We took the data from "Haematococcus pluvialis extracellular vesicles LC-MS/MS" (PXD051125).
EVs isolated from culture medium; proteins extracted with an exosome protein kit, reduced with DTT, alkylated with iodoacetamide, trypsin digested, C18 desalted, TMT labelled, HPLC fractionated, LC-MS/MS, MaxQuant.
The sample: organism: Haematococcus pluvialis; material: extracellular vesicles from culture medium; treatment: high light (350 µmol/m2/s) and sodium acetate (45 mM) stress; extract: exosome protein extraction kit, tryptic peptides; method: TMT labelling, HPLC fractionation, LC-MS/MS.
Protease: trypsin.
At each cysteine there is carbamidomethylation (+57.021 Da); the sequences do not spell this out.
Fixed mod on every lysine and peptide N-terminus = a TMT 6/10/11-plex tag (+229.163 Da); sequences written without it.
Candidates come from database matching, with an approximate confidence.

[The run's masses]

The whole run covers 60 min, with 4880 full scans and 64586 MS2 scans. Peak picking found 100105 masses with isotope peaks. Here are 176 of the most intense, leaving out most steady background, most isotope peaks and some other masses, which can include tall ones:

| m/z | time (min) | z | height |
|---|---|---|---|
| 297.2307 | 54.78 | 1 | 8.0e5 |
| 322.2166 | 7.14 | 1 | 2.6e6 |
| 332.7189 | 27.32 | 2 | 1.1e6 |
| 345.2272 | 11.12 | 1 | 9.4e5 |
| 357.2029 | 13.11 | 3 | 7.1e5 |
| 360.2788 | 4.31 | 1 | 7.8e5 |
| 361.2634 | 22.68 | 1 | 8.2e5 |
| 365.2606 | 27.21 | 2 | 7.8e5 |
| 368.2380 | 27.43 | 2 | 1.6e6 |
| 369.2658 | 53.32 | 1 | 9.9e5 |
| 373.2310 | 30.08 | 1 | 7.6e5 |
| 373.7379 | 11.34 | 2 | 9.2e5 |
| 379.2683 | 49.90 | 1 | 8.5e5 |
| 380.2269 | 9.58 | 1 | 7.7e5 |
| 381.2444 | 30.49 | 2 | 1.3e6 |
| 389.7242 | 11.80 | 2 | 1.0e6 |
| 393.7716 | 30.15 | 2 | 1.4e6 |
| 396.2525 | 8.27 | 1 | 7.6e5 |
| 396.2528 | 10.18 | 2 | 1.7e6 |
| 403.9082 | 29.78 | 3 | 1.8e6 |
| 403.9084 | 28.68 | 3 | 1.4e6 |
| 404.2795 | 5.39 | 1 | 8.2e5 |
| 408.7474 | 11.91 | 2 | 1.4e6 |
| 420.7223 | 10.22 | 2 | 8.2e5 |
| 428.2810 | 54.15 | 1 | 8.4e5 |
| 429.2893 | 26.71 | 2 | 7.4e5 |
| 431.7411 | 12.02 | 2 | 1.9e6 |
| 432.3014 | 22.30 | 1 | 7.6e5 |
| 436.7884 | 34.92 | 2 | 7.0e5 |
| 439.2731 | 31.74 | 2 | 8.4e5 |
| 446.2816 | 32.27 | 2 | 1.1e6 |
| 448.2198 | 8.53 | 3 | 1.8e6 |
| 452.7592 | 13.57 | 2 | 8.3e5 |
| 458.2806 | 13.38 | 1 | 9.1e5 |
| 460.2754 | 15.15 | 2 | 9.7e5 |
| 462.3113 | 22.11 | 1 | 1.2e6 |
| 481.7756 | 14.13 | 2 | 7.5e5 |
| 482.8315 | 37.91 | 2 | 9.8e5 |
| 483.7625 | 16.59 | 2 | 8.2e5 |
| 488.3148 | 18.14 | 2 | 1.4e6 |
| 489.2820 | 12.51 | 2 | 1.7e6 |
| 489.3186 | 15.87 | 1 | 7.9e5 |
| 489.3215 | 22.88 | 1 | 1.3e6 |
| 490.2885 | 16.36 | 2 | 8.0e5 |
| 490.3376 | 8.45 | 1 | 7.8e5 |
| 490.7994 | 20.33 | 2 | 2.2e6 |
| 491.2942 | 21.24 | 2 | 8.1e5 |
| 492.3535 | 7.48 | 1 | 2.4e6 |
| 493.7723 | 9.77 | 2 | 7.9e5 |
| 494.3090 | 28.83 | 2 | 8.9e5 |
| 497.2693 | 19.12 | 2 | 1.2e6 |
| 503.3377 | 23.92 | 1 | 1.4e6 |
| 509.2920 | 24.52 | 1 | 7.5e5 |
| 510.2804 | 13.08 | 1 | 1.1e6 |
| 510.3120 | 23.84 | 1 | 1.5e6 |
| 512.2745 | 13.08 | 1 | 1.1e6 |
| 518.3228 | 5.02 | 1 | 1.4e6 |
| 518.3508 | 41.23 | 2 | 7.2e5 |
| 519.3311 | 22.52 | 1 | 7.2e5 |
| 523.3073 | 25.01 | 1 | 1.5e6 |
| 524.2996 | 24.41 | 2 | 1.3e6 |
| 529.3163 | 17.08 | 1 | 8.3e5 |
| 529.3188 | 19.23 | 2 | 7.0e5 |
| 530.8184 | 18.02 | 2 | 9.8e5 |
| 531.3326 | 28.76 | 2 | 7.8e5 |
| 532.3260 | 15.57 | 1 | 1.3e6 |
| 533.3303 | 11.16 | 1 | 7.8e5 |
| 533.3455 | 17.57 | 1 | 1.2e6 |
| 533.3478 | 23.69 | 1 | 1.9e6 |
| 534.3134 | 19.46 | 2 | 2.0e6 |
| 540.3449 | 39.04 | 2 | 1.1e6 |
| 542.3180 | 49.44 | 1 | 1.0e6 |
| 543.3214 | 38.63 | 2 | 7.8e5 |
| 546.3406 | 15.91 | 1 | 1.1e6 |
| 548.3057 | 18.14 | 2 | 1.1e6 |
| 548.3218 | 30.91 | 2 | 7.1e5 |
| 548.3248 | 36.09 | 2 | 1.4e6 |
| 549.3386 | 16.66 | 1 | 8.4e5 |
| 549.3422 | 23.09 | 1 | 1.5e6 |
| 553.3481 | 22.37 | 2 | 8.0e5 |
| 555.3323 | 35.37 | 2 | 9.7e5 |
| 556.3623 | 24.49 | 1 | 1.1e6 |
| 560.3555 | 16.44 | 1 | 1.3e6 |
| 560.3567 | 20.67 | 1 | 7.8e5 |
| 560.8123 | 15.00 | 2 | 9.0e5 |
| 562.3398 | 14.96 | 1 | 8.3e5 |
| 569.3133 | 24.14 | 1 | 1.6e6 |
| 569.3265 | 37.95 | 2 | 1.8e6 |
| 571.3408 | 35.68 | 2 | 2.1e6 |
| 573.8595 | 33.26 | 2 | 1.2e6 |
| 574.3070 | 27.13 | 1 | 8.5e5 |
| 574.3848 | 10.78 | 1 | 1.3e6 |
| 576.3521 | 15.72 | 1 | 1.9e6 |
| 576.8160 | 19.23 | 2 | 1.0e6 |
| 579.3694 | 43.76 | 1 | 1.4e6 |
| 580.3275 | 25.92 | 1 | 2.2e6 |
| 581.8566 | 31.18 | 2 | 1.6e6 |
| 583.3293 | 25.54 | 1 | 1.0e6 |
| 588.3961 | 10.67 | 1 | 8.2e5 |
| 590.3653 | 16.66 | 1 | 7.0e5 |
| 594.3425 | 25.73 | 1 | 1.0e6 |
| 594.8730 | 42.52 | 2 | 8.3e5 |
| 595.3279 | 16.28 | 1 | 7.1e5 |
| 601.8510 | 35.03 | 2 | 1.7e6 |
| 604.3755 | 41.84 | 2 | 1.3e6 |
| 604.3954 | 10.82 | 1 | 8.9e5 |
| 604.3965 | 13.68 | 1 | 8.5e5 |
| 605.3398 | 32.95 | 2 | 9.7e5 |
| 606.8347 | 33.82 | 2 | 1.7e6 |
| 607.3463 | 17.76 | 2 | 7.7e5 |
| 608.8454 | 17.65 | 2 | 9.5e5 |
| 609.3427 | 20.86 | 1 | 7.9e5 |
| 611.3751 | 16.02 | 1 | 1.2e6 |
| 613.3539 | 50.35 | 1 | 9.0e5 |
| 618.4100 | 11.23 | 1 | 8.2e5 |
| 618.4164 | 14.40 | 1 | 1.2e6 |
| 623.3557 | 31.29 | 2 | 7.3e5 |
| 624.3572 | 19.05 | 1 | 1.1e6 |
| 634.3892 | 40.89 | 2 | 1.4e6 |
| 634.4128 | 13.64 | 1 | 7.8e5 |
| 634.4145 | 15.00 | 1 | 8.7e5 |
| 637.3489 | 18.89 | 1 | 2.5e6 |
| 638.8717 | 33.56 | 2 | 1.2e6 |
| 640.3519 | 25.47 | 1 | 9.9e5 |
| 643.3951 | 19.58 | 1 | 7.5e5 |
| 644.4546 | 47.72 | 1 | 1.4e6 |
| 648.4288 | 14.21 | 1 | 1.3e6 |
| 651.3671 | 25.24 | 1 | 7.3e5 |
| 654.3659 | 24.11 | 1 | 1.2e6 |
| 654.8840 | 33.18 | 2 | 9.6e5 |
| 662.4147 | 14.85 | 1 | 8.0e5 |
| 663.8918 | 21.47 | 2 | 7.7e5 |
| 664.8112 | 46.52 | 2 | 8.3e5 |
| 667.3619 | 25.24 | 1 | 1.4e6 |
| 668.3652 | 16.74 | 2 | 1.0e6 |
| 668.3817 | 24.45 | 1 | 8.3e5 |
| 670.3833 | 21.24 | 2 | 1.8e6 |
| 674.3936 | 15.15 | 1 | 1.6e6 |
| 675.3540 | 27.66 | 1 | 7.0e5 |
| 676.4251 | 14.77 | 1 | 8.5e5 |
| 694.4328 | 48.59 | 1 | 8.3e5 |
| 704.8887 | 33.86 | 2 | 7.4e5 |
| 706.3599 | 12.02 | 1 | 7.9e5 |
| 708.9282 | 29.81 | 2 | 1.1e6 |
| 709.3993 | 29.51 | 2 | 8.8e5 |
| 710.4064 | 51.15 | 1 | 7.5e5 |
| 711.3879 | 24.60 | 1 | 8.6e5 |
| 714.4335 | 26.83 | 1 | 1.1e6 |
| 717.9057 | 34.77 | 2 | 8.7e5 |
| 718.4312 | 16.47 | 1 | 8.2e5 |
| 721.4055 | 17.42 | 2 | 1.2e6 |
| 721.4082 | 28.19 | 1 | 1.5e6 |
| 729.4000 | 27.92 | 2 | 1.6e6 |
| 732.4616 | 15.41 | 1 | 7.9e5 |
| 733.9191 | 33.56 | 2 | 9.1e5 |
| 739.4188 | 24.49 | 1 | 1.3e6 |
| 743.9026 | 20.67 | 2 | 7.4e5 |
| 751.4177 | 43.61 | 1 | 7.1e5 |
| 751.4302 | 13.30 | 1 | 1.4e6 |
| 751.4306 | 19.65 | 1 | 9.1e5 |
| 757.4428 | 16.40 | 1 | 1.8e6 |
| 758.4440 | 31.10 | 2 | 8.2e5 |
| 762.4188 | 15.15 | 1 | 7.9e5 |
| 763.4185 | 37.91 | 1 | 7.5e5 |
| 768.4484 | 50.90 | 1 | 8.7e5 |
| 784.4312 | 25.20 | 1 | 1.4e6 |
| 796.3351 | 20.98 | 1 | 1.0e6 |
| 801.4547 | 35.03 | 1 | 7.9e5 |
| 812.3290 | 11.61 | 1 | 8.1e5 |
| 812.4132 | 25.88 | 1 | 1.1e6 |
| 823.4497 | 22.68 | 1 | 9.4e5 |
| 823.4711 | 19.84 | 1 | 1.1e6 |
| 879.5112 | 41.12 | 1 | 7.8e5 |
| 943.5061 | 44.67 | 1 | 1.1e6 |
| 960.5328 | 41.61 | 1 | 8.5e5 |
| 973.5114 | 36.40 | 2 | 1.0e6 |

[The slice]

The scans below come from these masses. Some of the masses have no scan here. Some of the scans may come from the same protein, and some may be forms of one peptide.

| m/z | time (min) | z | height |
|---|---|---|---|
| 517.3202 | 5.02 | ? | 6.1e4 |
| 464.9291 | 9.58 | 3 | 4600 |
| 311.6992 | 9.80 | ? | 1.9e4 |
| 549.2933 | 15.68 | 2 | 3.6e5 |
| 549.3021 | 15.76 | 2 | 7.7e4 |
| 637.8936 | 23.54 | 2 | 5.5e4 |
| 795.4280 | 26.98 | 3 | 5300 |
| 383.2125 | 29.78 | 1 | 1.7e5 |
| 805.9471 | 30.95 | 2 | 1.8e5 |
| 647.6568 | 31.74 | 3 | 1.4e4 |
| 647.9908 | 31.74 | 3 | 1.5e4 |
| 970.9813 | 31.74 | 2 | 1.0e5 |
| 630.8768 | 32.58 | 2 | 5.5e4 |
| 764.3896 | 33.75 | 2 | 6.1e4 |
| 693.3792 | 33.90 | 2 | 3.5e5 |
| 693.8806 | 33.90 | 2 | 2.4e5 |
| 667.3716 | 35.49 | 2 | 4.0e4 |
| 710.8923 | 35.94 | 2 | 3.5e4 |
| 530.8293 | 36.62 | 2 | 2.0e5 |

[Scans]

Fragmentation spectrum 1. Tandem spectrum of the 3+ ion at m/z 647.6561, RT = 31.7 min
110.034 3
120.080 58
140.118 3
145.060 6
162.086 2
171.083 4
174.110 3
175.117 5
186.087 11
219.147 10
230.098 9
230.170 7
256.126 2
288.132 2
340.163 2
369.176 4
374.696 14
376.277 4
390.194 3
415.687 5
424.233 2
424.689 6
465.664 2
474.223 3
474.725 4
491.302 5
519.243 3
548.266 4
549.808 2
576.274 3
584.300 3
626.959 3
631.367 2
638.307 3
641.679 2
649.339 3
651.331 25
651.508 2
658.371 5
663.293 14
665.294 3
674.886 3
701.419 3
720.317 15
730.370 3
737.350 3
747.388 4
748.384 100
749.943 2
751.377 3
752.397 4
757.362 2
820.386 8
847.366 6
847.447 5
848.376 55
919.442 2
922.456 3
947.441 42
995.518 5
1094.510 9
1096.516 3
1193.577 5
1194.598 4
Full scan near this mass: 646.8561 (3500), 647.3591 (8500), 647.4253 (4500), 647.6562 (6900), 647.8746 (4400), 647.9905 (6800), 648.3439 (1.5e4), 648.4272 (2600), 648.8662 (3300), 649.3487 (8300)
Likeliest peptide: CEGSGQVFVPCDK (0.99)
Peak labels:
- 120.08: immonium F
- 145.06: internal GS
- 186.09: internal GQ
- 230.17: intact tag
- 374.70: y4 2+
- 376.28: y1
- 424.23: y5 2+
- 491.30: y2
- 519.24: b2
- 548.27: a3
- 651.33: y3
- 663.29: b4
- 720.32: b5
- 730.37: y4-H2O
- 748.38: y4
- 847.45: y5
- 848.38: b6
- 919.44: a7
- 947.44: b7
- 1094.51: b8
- 1193.58: b9

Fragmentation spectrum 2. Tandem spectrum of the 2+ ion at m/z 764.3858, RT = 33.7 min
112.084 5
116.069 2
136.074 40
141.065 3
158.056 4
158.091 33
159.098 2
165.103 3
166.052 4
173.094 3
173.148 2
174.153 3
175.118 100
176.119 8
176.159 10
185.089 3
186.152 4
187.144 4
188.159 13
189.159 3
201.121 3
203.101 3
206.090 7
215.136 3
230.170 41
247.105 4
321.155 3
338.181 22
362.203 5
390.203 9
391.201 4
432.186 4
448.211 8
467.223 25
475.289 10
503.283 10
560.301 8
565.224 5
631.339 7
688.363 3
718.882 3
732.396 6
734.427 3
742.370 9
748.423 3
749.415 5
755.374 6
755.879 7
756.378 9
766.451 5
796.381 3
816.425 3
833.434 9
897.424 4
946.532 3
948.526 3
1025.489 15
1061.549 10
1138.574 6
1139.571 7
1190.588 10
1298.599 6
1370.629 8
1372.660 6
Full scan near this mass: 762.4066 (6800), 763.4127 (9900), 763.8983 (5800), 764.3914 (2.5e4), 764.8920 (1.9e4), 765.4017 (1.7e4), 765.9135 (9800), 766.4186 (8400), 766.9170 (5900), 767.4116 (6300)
Likeliest peptide: CIGATTLDEYR (0.99)
Peak labels:
- 136.07: immonium Y
- 158.09: y1-NH3
- 175.12: y1
- 176.12: y1 13C
- 203.10: internal TT
- 230.17: intact tag
- 321.16: y2-NH3
- 338.18: y2
- 362.20: a1
- 390.20: b1
- 467.22: y3
- 475.29: a2
- 503.28: b2
- 560.30: b3
- 565.22: y4-NH3
- 631.34: b4
- 732.40: b5
- 755.37: parent-H2O 2+
- 755.88: parent-NH3 2+
- 756.38: parent-NH3 2+ 13C
- 796.38: y6
- 833.43: b6
- 897.42: y7
- 946.53: b7
- 1025.49: y9
- 1061.55: b8
- 1138.57: y10
- 1139.57: y10 13C
- 1190.59: b9

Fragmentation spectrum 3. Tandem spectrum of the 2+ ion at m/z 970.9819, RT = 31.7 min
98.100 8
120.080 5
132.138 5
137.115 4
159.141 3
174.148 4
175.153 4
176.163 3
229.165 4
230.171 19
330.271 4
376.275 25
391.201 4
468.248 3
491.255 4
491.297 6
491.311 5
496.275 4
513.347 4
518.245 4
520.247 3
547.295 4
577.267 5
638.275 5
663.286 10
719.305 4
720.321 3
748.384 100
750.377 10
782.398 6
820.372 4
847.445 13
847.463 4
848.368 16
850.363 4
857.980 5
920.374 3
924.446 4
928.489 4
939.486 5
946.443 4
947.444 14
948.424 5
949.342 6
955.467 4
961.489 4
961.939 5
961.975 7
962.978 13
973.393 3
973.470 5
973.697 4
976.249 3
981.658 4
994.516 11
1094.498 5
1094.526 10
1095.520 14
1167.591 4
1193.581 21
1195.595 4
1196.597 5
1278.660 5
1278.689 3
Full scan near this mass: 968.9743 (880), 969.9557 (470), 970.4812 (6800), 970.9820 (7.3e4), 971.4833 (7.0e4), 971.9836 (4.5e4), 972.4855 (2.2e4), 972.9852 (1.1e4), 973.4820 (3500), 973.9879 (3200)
Same neutral mass as scan 1, at another charge and at about the same time. The peaks in common include scan 1's b6, b7, b8, b9, y1, y2, y4 and y5.
Likeliest peptide: CEGSGQVFVPCDK (0.99)
Peak labels:
- 120.08: immonium F
- 230.17: intact tag
- 376.28: y1
- 491.26: a2
- 491.30: y2
- 547.30: y7 2+
- 663.29: b4
- 720.32: b5
- 748.38: y4
- 847.46: y5
- 848.37: b6
- 947.44: b7
- 961.98: parent-H2O 2+
- 994.52: y6
- 1094.53: b8
- 1193.58: b9
- 1278.66: y9

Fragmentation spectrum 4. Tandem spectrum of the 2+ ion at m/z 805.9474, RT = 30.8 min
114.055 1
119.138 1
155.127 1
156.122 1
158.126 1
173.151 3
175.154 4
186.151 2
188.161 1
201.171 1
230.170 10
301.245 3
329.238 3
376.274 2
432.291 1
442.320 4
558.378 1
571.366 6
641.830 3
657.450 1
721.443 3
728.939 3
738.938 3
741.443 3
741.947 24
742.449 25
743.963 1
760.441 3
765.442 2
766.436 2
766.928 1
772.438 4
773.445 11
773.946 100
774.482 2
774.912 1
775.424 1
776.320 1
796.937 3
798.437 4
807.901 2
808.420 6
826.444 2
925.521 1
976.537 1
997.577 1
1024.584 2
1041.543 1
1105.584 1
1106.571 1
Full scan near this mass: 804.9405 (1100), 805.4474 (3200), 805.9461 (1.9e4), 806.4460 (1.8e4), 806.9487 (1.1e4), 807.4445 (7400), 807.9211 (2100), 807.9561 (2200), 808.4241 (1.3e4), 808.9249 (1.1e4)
Likeliest peptide: VIEGM(ox)DVVM(ox)K (0.90)
Peak labels:
- 230.17: intact tag
- 301.25: a1
- 329.24: b1
- 376.27: y1
- 442.32: b2
- 558.38: y3-CH4SO
- 571.37: b3
- 641.83: y9 2+
- 657.45: y4-CH4SO
- 721.44: y4
- 773.95: parent-CH4SO 2+
- 775.42: b5
- 796.94: parent-H2O 2+
- 826.44: b6-CH4SO
- 925.52: b7-CH4SO
- 1024.58: b8-CH4SO

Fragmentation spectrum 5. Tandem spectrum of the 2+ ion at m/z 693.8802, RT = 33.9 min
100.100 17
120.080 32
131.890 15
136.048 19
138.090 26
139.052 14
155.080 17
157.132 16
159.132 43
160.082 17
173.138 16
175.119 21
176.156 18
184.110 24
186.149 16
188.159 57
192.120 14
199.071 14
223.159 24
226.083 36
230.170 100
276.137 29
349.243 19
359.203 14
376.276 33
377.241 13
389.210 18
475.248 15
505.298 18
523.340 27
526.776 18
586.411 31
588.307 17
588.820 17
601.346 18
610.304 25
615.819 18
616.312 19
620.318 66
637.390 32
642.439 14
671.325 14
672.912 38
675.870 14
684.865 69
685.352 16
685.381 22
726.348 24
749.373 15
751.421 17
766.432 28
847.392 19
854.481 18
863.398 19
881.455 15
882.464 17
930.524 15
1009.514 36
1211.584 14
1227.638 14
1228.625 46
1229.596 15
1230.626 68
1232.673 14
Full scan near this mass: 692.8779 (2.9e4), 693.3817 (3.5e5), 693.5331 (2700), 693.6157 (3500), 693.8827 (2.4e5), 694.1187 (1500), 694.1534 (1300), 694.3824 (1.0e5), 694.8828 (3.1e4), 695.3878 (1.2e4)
Likeliest peptide: FQDENFK as its M+1 isotope (0.99)
Peak labels:
- 120.08: immonium F
- 230.17: intact tag
- 349.24: a1
- 376.28: y1
- 377.24: b1
- 505.30: b2
- 523.34: y2
- 620.32: b3
- 637.39: y3
- 684.87: parent-NH3 2+
- 749.37: b4
- 766.43: y4
- 863.40: b5
- 881.46: y5
- 882.46: y5 13C
- 1009.51: y6

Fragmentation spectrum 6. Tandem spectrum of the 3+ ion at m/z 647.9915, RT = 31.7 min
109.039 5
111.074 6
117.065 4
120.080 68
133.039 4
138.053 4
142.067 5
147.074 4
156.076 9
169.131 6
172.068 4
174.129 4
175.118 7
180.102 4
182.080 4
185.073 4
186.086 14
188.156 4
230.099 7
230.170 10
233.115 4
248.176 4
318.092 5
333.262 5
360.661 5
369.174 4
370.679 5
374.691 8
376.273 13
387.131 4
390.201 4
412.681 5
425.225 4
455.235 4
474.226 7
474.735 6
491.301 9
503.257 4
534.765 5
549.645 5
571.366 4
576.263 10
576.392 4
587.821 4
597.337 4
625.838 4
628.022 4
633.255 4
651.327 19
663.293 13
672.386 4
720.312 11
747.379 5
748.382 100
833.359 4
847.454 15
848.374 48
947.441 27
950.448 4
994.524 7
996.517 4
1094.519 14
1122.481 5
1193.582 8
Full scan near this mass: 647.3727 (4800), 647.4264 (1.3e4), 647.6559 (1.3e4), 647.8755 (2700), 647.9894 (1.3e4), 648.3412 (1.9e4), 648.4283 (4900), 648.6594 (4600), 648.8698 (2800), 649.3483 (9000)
Likeliest peptide: CEGSGQVFVPCDK as its M+1 isotope (0.99)
Peak labels:
- 120.08: immonium F
- 186.09: internal GQ
- 230.17: intact tag
- 374.69: y4 2+
- 376.27: y1
- 390.20: b1
- 491.30: y2
- 576.26: b3
- 651.33: y3
- 663.29: b4
- 720.31: b5
- 748.38: y4
- 847.45: y5
- 848.37: b6
- 947.44: b7
- 994.52: y6
- 1094.52: b8
- 1193.58: b9

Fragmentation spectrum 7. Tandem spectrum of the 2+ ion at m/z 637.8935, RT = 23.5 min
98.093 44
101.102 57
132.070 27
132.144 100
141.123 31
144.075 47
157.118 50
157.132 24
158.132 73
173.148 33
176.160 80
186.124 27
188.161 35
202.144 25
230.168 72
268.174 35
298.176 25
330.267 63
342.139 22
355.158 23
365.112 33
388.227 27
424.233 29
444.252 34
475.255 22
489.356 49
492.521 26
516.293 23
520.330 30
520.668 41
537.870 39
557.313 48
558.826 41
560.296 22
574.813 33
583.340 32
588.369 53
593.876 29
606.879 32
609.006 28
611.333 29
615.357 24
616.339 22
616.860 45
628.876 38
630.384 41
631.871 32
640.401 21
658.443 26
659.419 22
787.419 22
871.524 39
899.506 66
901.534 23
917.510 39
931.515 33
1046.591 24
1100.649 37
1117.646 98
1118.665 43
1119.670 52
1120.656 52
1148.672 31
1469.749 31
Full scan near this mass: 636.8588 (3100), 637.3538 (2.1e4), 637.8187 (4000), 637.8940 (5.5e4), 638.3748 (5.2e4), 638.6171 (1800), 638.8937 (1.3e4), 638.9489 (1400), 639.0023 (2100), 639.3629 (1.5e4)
Likeliest peptide: AGASVNGIK (0.90)
Peak labels:
- 230.17: intact tag
- 489.36: y2
- 516.29: b4
- 615.36: b5
- 871.52: a8
- 899.51: b8

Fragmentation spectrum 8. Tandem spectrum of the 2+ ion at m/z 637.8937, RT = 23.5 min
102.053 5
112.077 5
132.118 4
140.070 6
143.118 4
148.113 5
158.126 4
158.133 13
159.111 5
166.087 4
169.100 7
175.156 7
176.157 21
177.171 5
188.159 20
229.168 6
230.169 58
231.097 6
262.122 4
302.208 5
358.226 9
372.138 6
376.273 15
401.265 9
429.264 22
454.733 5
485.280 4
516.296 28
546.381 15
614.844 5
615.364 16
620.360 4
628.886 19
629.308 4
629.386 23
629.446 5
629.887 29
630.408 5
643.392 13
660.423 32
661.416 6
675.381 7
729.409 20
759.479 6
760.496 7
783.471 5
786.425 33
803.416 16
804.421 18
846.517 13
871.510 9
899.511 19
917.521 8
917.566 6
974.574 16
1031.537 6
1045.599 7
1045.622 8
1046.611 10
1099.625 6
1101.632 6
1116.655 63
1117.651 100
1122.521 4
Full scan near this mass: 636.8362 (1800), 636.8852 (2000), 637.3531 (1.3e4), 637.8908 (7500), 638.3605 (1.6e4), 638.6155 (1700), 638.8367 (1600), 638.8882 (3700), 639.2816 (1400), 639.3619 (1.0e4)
Same precursor as scan 7 and at about the same time. Shared peaks include scan 7's b4, b5 and b8.
Likeliest peptide: AGASVNGIK (0.99)
Peak labels:
- 230.17: intact tag
- 358.23: b2
- 376.27: y1
- 401.27: a3
- 429.26: b3
- 516.30: b4
- 546.38: y3
- 615.36: b5
- 628.89: parent-H2O 2+
- 629.39: parent-NH3 2+
- 629.89: parent-NH3 2+ 13C
- 643.39: y4-NH3
- 660.42: y4
- 729.41: b6
- 759.48: y5
- 786.43: b7
- 846.52: y6
- 899.51: b8
- 917.57: y7
- 974.57: y8

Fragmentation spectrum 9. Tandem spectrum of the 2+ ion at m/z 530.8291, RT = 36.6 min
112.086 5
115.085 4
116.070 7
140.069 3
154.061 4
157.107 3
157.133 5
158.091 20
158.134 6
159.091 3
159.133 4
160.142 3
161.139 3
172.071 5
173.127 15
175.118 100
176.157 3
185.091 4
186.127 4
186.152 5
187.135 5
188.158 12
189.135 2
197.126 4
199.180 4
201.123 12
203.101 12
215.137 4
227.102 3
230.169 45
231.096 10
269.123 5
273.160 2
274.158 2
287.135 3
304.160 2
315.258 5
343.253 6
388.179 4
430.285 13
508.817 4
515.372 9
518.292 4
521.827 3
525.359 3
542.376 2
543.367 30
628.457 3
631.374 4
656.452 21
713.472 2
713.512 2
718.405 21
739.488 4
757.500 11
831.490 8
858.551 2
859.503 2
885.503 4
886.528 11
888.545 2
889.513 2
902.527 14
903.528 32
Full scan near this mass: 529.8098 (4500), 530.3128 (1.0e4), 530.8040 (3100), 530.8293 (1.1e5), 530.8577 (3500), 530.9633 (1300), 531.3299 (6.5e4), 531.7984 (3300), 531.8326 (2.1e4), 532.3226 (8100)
Likeliest peptide: ISLITER (0.99)
Peak labels:
- 112.09: immonium R-NH3
- 157.11: y1-H2O
- 158.09: y1-NH3
- 173.13: internal SL-CO
- 175.12: y1
- 197.13: internal IT-H2O
- 201.12: internal SL
- 203.10: internal TE-CO
- 215.14: internal IT
- 230.17: intact tag
- 231.10: internal TE
- 287.14: y2-NH3
- 304.16: y2
- 315.26: a1
- 343.25: b1
- 388.18: y3-NH3
- 430.29: b2
- 515.37: a3
- 518.29: y4
- 521.83: parent-H2O 2+
- 525.36: b3-H2O
- 543.37: b3
- 628.46: a4
- 631.37: y5
- 656.45: b4
- 718.41: y6
- 739.49: b5-H2O
- 757.50: b5

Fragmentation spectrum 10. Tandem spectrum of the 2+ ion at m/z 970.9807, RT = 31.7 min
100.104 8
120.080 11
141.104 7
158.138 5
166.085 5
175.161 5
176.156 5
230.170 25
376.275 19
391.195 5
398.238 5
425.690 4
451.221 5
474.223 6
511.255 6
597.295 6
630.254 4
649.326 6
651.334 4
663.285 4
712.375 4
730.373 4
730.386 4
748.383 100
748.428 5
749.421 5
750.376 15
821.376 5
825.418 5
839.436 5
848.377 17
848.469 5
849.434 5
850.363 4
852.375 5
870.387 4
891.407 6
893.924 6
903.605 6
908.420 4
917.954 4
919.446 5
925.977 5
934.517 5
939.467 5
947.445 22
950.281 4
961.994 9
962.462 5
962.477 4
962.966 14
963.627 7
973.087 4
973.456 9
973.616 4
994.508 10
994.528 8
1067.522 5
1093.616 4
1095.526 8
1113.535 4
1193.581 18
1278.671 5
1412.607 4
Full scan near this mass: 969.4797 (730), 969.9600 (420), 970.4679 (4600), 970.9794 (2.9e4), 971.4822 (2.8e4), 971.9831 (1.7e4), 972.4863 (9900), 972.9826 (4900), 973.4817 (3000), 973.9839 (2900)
The same neutral mass as scan 1, in a different charge state and at about the same time. Shared peaks include that scan's b6, b7, b9, y1, y3 and y4.
Likeliest peptide: CEGSGQVFVPCDK (0.99)
Peak labels:
- 120.08: immonium F
- 230.17: intact tag
- 376.28: y1
- 651.33: y3
- 730.37: y4-H2O
- 748.38: y4
- 848.38: b6
- 919.45: a7
- 947.45: b7
- 962.48: parent-NH3 2+
- 994.53: y6
- 1193.58: b9
- 1278.67: y9

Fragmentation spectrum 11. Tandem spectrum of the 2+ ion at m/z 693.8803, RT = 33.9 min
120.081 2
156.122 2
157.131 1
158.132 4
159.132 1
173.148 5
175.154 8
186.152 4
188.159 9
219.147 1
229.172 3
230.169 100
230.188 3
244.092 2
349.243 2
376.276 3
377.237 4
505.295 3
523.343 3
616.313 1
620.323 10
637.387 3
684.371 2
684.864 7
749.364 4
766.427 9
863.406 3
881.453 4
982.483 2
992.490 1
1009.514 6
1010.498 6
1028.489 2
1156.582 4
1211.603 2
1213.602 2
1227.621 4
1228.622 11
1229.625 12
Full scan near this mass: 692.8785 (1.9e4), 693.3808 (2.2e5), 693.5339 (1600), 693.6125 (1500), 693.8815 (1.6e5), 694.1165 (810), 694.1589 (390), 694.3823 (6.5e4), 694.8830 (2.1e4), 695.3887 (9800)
Likeliest peptide: FQDENFK as its M+1 isotope (0.99)
Peak labels:
- 120.08: immonium F
- 230.17: intact tag
- 349.24: a1
- 376.28: y1
- 377.24: b1
- 505.30: b2
- 523.34: y2
- 620.32: b3
- 637.39: y3
- 684.37: parent-H2O 2+
- 684.86: parent-NH3 2+
- 749.36: b4
- 766.43: y4
- 863.41: b5
- 881.45: y5
- 992.49: y6-NH3
- 1009.51: y6

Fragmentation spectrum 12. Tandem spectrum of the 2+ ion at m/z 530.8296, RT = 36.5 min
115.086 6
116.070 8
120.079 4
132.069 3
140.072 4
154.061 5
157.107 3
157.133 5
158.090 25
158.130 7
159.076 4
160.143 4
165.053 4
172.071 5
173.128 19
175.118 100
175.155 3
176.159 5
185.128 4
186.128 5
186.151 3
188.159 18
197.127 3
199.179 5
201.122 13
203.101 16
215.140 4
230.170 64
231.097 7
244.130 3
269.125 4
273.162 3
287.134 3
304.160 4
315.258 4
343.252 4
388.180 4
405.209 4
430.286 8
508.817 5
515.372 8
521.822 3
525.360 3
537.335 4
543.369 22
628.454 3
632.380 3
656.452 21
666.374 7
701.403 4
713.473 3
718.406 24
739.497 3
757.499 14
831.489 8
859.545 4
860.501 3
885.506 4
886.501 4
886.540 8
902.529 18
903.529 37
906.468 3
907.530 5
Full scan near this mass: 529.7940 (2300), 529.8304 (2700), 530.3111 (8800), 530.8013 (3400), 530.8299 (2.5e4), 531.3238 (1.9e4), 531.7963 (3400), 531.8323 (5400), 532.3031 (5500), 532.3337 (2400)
Same precursor as scan 9 and at about the same time. Recurring here: that scan's b1, b2, b3, b4, b5, y1, y2 and y6.
Likeliest peptide: ISLITER (0.99)
Peak labels:
- 157.11: y1-H2O
- 158.09: y1-NH3
- 173.13: internal SL-CO
- 175.12: y1
- 197.13: internal IT-H2O
- 201.12: internal SL
- 203.10: internal TE-CO
- 215.14: internal IT
- 230.17: intact tag
- 231.10: internal TE
- 287.13: y2-NH3
- 304.16: y2
- 315.26: a1
- 343.25: b1
- 388.18: y3-NH3
- 405.21: y3
- 430.29: b2
- 515.37: a3
- 521.82: parent-H2O 2+
- 525.36: b3-H2O
- 543.37: b3
- 628.45: a4
- 656.45: b4
- 718.41: y6
- 739.50: b5-H2O
- 757.50: b5
- 886.54: b6

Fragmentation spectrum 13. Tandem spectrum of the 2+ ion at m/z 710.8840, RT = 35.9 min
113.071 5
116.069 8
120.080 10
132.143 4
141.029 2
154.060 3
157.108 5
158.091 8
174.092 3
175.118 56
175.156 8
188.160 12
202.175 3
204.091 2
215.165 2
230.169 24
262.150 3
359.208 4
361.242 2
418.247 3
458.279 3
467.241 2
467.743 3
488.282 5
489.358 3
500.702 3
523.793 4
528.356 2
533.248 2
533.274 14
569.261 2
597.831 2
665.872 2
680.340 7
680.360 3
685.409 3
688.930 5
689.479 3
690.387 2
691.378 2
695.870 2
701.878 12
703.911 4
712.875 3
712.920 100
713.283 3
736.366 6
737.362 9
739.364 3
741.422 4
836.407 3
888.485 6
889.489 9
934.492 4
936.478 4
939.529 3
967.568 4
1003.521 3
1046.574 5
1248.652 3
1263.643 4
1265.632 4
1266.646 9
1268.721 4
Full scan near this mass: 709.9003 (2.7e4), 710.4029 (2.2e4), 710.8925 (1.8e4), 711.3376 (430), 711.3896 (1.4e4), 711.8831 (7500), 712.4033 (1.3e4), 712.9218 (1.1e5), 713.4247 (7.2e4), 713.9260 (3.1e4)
Likeliest peptide: STDFGPVLAER (0.99)
Peak labels:
- 120.08: immonium F
- 157.11: y1-H2O
- 158.09: y1-NH3
- 175.12: y1
- 230.17: intact tag
- 418.25: b2
- 488.28: y4
- 533.27: b3
- 680.34: b4
- 701.88: parent-H2O 2+
- 737.36: b5
- 741.42: y7
- 888.49: y8
- 1003.52: y9
- 1046.57: b8

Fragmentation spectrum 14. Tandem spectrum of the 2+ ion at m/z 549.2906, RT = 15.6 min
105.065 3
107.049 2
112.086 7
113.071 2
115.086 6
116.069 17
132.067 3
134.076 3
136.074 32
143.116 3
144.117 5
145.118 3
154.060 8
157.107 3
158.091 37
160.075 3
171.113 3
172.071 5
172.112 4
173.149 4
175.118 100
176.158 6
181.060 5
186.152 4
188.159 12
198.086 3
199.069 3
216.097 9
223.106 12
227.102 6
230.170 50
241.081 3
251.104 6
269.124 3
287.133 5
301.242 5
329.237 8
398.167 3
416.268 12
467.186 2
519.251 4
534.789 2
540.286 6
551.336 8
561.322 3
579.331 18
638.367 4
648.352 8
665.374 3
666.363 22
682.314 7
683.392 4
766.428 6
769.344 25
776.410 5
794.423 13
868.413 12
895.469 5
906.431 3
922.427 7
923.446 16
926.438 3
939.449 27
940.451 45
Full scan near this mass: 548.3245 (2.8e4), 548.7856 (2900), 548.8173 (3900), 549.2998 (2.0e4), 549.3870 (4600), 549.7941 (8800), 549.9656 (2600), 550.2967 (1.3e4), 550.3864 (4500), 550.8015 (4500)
Likeliest peptide: VSYSQER (0.99)
Peak labels:
- 112.09: immonium R-NH3
- 136.07: immonium Y
- 157.11: y1-H2O
- 158.09: y1-NH3
- 175.12: y1
- 198.09: internal SQ-H2O
- 216.10: internal SQ
- 223.11: internal SY-CO
- 230.17: intact tag
- 251.10: internal SY
- 287.13: y2-NH3
- 301.24: a1
- 329.24: b1
- 416.27: b2
- 519.25: y4
- 540.29: parent-H2O 2+
- 551.34: a3
- 561.32: b3-H2O
- 579.33: b3
- 638.37: a4
- 648.35: b4-H2O
- 666.36: b4
- 682.31: y5
- 766.43: a5
- 769.34: y6
- 776.41: b5-H2O
- 794.42: b5
- 906.43: b6-NH3

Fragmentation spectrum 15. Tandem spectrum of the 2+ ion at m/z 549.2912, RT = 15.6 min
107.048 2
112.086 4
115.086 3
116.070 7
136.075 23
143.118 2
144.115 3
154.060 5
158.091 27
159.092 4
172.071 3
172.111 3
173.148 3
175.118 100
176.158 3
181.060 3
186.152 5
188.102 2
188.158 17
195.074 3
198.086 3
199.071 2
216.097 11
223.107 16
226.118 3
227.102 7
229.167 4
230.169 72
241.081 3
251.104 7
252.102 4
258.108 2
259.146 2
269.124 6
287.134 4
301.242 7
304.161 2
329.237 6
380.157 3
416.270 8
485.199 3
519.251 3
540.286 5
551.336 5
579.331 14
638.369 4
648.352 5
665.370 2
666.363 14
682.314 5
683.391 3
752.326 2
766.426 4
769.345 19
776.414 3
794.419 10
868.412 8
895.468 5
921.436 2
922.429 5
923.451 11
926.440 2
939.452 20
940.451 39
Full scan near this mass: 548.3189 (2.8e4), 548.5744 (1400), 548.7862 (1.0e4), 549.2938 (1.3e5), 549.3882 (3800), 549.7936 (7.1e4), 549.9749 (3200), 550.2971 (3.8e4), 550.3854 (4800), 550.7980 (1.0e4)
Same precursor as scan 14 and at about the same time. Recurring here: that scan's b2, b3, b4, b5, y1, y4, y5 and y6.
Likeliest peptide: VSYSQER (0.99)
Peak labels:
- 112.09: immonium R-NH3
- 136.08: immonium Y
- 158.09: y1-NH3
- 159.09: y1-NH3 13C
- 175.12: y1
- 188.10: internal SQ-CO
- 198.09: internal SQ-H2O
- 216.10: internal SQ
- 230.17: intact tag
- 258.11: internal QE
- 287.13: y2-NH3
- 301.24: a1
- 304.16: y2
- 329.24: b1
- 416.27: b2
- 519.25: y4
- 540.29: parent-H2O 2+
- 551.34: a3
- 579.33: b3
- 638.37: a4
- 648.35: b4-H2O
- 666.36: b4
- 682.31: y5
- 752.33: y6-NH3
- 766.43: a5
- 769.35: y6
- 776.41: b5-H2O
- 794.42: b5
- 895.47: a6
- 923.45: b6

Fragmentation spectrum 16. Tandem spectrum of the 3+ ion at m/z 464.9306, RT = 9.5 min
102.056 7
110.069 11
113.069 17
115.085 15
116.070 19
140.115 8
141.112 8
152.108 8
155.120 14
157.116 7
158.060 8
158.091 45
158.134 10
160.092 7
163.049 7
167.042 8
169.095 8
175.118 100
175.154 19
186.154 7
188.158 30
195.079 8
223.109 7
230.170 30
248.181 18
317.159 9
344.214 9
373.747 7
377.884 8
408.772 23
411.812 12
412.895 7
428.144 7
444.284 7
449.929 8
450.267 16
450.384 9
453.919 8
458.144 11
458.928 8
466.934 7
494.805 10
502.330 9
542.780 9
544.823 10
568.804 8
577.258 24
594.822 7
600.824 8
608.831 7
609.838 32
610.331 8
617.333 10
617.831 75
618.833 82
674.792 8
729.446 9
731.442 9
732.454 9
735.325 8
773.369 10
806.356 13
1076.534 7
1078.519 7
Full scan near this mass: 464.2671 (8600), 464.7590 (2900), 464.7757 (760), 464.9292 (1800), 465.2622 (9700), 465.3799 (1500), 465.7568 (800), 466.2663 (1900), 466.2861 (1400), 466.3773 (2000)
Likeliest peptide: KASAAESDR (0.98)
Peak labels:
- 102.06: immonium E
- 158.09: y1-NH3
- 175.12: y1
- 230.17: intact tag
- 408.77: b4 2+
- 444.28: b5 2+
- 458.93: parent-H2O 3+
- 577.26: y5
- 600.82: b8-H2O 2+
- 609.84: b8 2+
- 735.33: y7
- 806.36: y8

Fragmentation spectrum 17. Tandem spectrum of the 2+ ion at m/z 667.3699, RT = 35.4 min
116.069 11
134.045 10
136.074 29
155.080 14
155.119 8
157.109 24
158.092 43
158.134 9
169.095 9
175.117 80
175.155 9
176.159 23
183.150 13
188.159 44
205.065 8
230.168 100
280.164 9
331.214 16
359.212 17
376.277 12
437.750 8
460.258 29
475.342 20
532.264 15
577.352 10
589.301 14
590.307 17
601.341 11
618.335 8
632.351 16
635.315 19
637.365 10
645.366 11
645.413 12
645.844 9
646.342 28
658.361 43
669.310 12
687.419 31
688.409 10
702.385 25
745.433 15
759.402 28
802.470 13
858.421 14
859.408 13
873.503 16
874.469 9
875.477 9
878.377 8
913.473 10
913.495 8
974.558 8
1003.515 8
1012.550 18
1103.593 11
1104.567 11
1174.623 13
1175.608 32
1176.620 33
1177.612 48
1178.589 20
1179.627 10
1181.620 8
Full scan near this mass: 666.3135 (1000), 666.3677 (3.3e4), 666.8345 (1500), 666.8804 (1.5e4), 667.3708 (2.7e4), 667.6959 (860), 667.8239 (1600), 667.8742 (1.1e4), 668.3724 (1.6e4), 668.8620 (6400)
Likeliest peptide: TEEIGPGVFR (0.99)
Peak labels:
- 157.11: y1-H2O
- 158.09: y1-NH3
- 175.12: y1
- 230.17: intact tag
- 331.21: b1
- 437.75: y8 2+
- 460.26: b2
- 589.30: b3
- 632.35: y6
- 658.36: parent-H2O 2+
- 702.39: b4
- 745.43: y7
- 759.40: b5
- 874.47: y8
- 875.48: y8 13C
- 913.47: b7
- 1003.52: y9
- 1012.55: b8

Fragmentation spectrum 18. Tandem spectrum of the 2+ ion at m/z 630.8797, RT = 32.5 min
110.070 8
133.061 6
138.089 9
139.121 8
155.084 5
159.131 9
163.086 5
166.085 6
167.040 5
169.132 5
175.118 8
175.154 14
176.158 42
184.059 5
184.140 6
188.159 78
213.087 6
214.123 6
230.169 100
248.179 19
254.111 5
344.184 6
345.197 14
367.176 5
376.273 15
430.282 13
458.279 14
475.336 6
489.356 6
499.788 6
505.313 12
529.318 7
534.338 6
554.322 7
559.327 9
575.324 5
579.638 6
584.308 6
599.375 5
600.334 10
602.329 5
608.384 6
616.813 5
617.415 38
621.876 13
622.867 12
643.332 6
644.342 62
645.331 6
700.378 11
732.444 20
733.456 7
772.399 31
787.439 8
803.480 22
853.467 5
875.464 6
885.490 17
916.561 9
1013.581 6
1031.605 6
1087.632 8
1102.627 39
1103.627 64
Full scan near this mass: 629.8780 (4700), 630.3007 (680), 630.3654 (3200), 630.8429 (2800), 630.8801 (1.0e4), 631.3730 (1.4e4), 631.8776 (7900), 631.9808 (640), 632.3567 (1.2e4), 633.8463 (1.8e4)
Likeliest peptide: DIADQLK (0.99)
Peak labels:
- 230.17: intact tag
- 345.20: b1
- 376.27: y1
- 430.28: a2
- 458.28: b2
- 489.36: y2
- 529.32: b3
- 617.42: y3
- 621.88: parent-H2O 2+
- 644.34: b4
- 732.44: y4
- 772.40: b5
- 803.48: y5
- 885.49: b6
- 916.56: y6

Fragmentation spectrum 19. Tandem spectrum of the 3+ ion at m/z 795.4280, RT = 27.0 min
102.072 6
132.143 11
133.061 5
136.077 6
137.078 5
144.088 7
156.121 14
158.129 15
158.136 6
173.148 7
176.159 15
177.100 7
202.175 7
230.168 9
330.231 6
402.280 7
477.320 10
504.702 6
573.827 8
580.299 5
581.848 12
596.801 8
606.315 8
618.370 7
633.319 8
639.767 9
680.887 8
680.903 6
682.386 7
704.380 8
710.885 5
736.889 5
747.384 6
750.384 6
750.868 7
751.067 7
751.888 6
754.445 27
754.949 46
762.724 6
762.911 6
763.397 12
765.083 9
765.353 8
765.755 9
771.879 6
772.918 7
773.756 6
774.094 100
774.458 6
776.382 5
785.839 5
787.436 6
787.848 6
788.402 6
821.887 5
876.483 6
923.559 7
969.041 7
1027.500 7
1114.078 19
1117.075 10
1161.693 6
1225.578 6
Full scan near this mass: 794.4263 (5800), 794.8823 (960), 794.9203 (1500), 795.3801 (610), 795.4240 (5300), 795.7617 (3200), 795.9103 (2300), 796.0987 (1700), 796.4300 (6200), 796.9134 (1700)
Likeliest peptide: QAM(ox)GYLDQAPDKDTK (0.90)
Peak labels:
- 136.08: immonium Y
- 230.17: intact tag
- 330.23: a1
- 477.32: y2
- 633.32: b4
- 680.90: y8 2+
- 774.09: parent-CH4SO 3+
- 876.48: y11 2+
- 1161.69: y6

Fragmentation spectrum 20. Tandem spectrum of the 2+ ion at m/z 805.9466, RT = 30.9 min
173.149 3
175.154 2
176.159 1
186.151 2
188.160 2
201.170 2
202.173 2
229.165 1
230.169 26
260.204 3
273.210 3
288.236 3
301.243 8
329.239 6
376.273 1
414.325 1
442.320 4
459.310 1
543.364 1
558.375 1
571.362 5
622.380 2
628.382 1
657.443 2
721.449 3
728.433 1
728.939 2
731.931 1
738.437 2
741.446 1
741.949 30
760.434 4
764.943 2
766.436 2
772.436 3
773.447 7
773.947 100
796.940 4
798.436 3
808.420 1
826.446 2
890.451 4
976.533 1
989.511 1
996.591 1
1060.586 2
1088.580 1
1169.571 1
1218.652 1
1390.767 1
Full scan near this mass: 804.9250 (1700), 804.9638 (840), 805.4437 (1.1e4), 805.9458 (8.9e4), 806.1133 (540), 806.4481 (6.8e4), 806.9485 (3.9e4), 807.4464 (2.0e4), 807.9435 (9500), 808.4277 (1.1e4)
Same precursor as scan 4 and at about the same time. Shared peaks include scan 4's b1, b2, b3, y1 and y4.
Likeliest peptide: VIEGM(ox)DVVM(ox)K (0.99)
Peak labels:
- 230.17: intact tag
- 301.24: a1
- 329.24: b1
- 376.27: y1
- 414.33: a2
- 442.32: b2
- 459.31: y2-CH4SO
- 543.36: a3
- 558.38: y3-CH4SO
- 571.36: b3
- 622.38: y3
- 628.38: b4
- 657.44: y4-CH4SO
- 721.45: y4
- 773.95: parent-CH4SO 2+
- 796.94: parent-H2O 2+
- 826.45: b6-CH4SO
- 890.45: b6
- 976.53: y7-CH4SO
- 989.51: b7
- 1060.59: a8
- 1088.58: b8
- 1169.57: y8
- 1218.65: y9-CH4SO

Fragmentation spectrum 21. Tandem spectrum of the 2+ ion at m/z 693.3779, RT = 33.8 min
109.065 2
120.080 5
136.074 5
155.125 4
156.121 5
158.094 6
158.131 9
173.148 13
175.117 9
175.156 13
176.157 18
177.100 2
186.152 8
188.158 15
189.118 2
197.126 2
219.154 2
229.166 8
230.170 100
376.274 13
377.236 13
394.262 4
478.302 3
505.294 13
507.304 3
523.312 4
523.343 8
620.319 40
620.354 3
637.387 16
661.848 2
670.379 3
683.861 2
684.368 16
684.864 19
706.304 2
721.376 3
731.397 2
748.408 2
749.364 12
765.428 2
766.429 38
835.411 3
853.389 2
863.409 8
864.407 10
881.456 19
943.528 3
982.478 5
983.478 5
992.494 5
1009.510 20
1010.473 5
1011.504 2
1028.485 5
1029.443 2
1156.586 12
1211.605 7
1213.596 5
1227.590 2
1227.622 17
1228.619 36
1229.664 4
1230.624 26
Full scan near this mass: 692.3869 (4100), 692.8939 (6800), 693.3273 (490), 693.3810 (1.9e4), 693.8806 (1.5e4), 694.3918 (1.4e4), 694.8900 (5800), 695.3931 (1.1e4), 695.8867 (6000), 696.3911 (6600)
Likeliest peptide: FQDENFK (0.95)
Peak labels:
- 120.08: immonium F
- 230.17: intact tag
- 376.27: y1
- 377.24: b1
- 505.29: b2
- 523.34: y2
- 620.32: b3
- 620.35: y3-NH3
- 637.39: y3
- 684.37: parent-H2O 2+
- 684.86: parent-NH3 2+
- 748.41: y4-H2O
- 749.36: b4
- 766.43: y4
- 835.41: a5
- 863.41: b5
- 881.46: y5
- 982.48: a6
- 983.48: a6 13C
- 992.49: y6-NH3
- 1009.51: y6
- 1010.47: b6

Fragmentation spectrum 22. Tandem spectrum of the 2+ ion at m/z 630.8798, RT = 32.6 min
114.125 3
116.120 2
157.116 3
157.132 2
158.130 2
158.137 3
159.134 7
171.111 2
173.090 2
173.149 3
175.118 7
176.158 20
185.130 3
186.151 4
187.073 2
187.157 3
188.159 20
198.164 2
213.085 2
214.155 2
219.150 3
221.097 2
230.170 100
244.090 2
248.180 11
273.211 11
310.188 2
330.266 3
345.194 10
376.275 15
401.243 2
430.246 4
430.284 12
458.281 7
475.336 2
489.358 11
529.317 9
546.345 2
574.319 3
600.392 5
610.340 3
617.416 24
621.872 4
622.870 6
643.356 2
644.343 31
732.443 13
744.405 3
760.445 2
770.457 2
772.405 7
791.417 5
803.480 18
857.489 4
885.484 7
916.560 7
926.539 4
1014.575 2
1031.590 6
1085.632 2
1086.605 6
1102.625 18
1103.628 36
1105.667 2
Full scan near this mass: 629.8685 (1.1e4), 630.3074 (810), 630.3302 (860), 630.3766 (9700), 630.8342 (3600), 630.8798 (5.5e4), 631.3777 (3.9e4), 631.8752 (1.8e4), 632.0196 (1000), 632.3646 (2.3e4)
The same precursor as scan 18 and at about the same time. Recurring here: scan 18's b5, b6, y1, y2, y3, y4, y5 and y6.
Likeliest peptide: DIADQLK (0.99)
Peak labels:
- 230.17: intact tag
- 345.19: b1
- 376.28: y1
- 430.28: a2
- 458.28: b2
- 489.36: y2
- 529.32: b3
- 600.39: y3-NH3
- 617.42: y3
- 621.87: parent-H2O 2+
- 644.34: b4
- 732.44: y4
- 744.41: a5
- 772.41: b5
- 803.48: y5
- 857.49: a6
- 885.48: b6
- 916.56: y6

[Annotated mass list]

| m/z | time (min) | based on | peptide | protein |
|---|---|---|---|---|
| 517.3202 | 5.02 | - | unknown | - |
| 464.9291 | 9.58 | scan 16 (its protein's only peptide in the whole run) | KASAAESDR | Protein kinase domain-containing protein (A0A699ZYW7) (rests on one peptide) |
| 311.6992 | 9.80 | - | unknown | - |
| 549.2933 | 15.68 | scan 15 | VSYSQER | WD_REPEATS_REGION domain-containing protein (A0A699ZYV2) |
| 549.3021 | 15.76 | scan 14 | VSYSQER | WD_REPEATS_REGION domain-containing protein (A0A699ZYV2) |
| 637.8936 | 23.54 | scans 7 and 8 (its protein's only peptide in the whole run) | AGASVNGIK | K Homology domain-containing protein (A0A699ZK01) (rests on one peptide) |
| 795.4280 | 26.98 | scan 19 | QAM(ox)GYLDQAPDKDTK | PCI domain-containing protein (A0A699YMN8) |
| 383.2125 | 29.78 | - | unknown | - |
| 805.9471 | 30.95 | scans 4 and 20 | VIEGM(ox)DVVM(ox)K | Peptidyl-prolyl cis-trans isomerase (A0A6A0A6R7) |
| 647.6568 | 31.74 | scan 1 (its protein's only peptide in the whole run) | CEGSGQVFVPCDK | Uncharacterized protein (A0A6A0AFH3) (rests on one peptide) |
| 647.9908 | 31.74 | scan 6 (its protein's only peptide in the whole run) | CEGSGQVFVPCDK as its M+1 isotope | Uncharacterized protein (A0A6A0AFH3) (rests on one peptide) |
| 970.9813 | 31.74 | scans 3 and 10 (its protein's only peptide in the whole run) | CEGSGQVFVPCDK | Uncharacterized protein (A0A6A0AFH3) (rests on one peptide) |
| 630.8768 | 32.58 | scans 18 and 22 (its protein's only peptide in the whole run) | DIADQLK | DNA replication factor C complex subunit 3 (A0A699ZVH0) (rests on one peptide) |
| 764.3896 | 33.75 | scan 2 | CIGATTLDEYR | AAA domain-containing protein (A0A6A0A254) |
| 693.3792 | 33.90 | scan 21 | FQDENFK | Peptidyl-prolyl cis-trans isomerase (A0A6A0A6R7) |
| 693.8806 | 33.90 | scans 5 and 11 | FQDENFK as its M+1 isotope | Peptidyl-prolyl cis-trans isomerase (A0A6A0A6R7) |
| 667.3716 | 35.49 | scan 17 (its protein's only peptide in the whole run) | TEEIGPGVFR | Uncharacterized protein (A0A699YPE7) (rests on one peptide) |
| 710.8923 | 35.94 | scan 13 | STDFGPVLAER | WD_REPEATS_REGION domain-containing protein (A0A699ZYV2) |
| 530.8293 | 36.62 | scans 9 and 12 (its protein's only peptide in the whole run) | ISLITER | MI domain-containing protein (A0A699ZVW5) (rests on one peptide) |

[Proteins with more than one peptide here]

- Scans 4, 5, 11, 20 and 21: 2 peptides of Peptidyl-prolyl cis-trans isomerase (HaLaN_26669, A0A6A0A6R7, Haematococcus lacustris). These scans cover residues 84-90 and 133-142 of its 169 residues.
- Scans 13, 14 and 15: 2 peptides of WD_REPEATS_REGION domain-containing protein (HaLaN_21162, A0A699ZYV2, Haematococcus lacustris). These scans cover residues 162-168 and 194-204 of its 613 residues.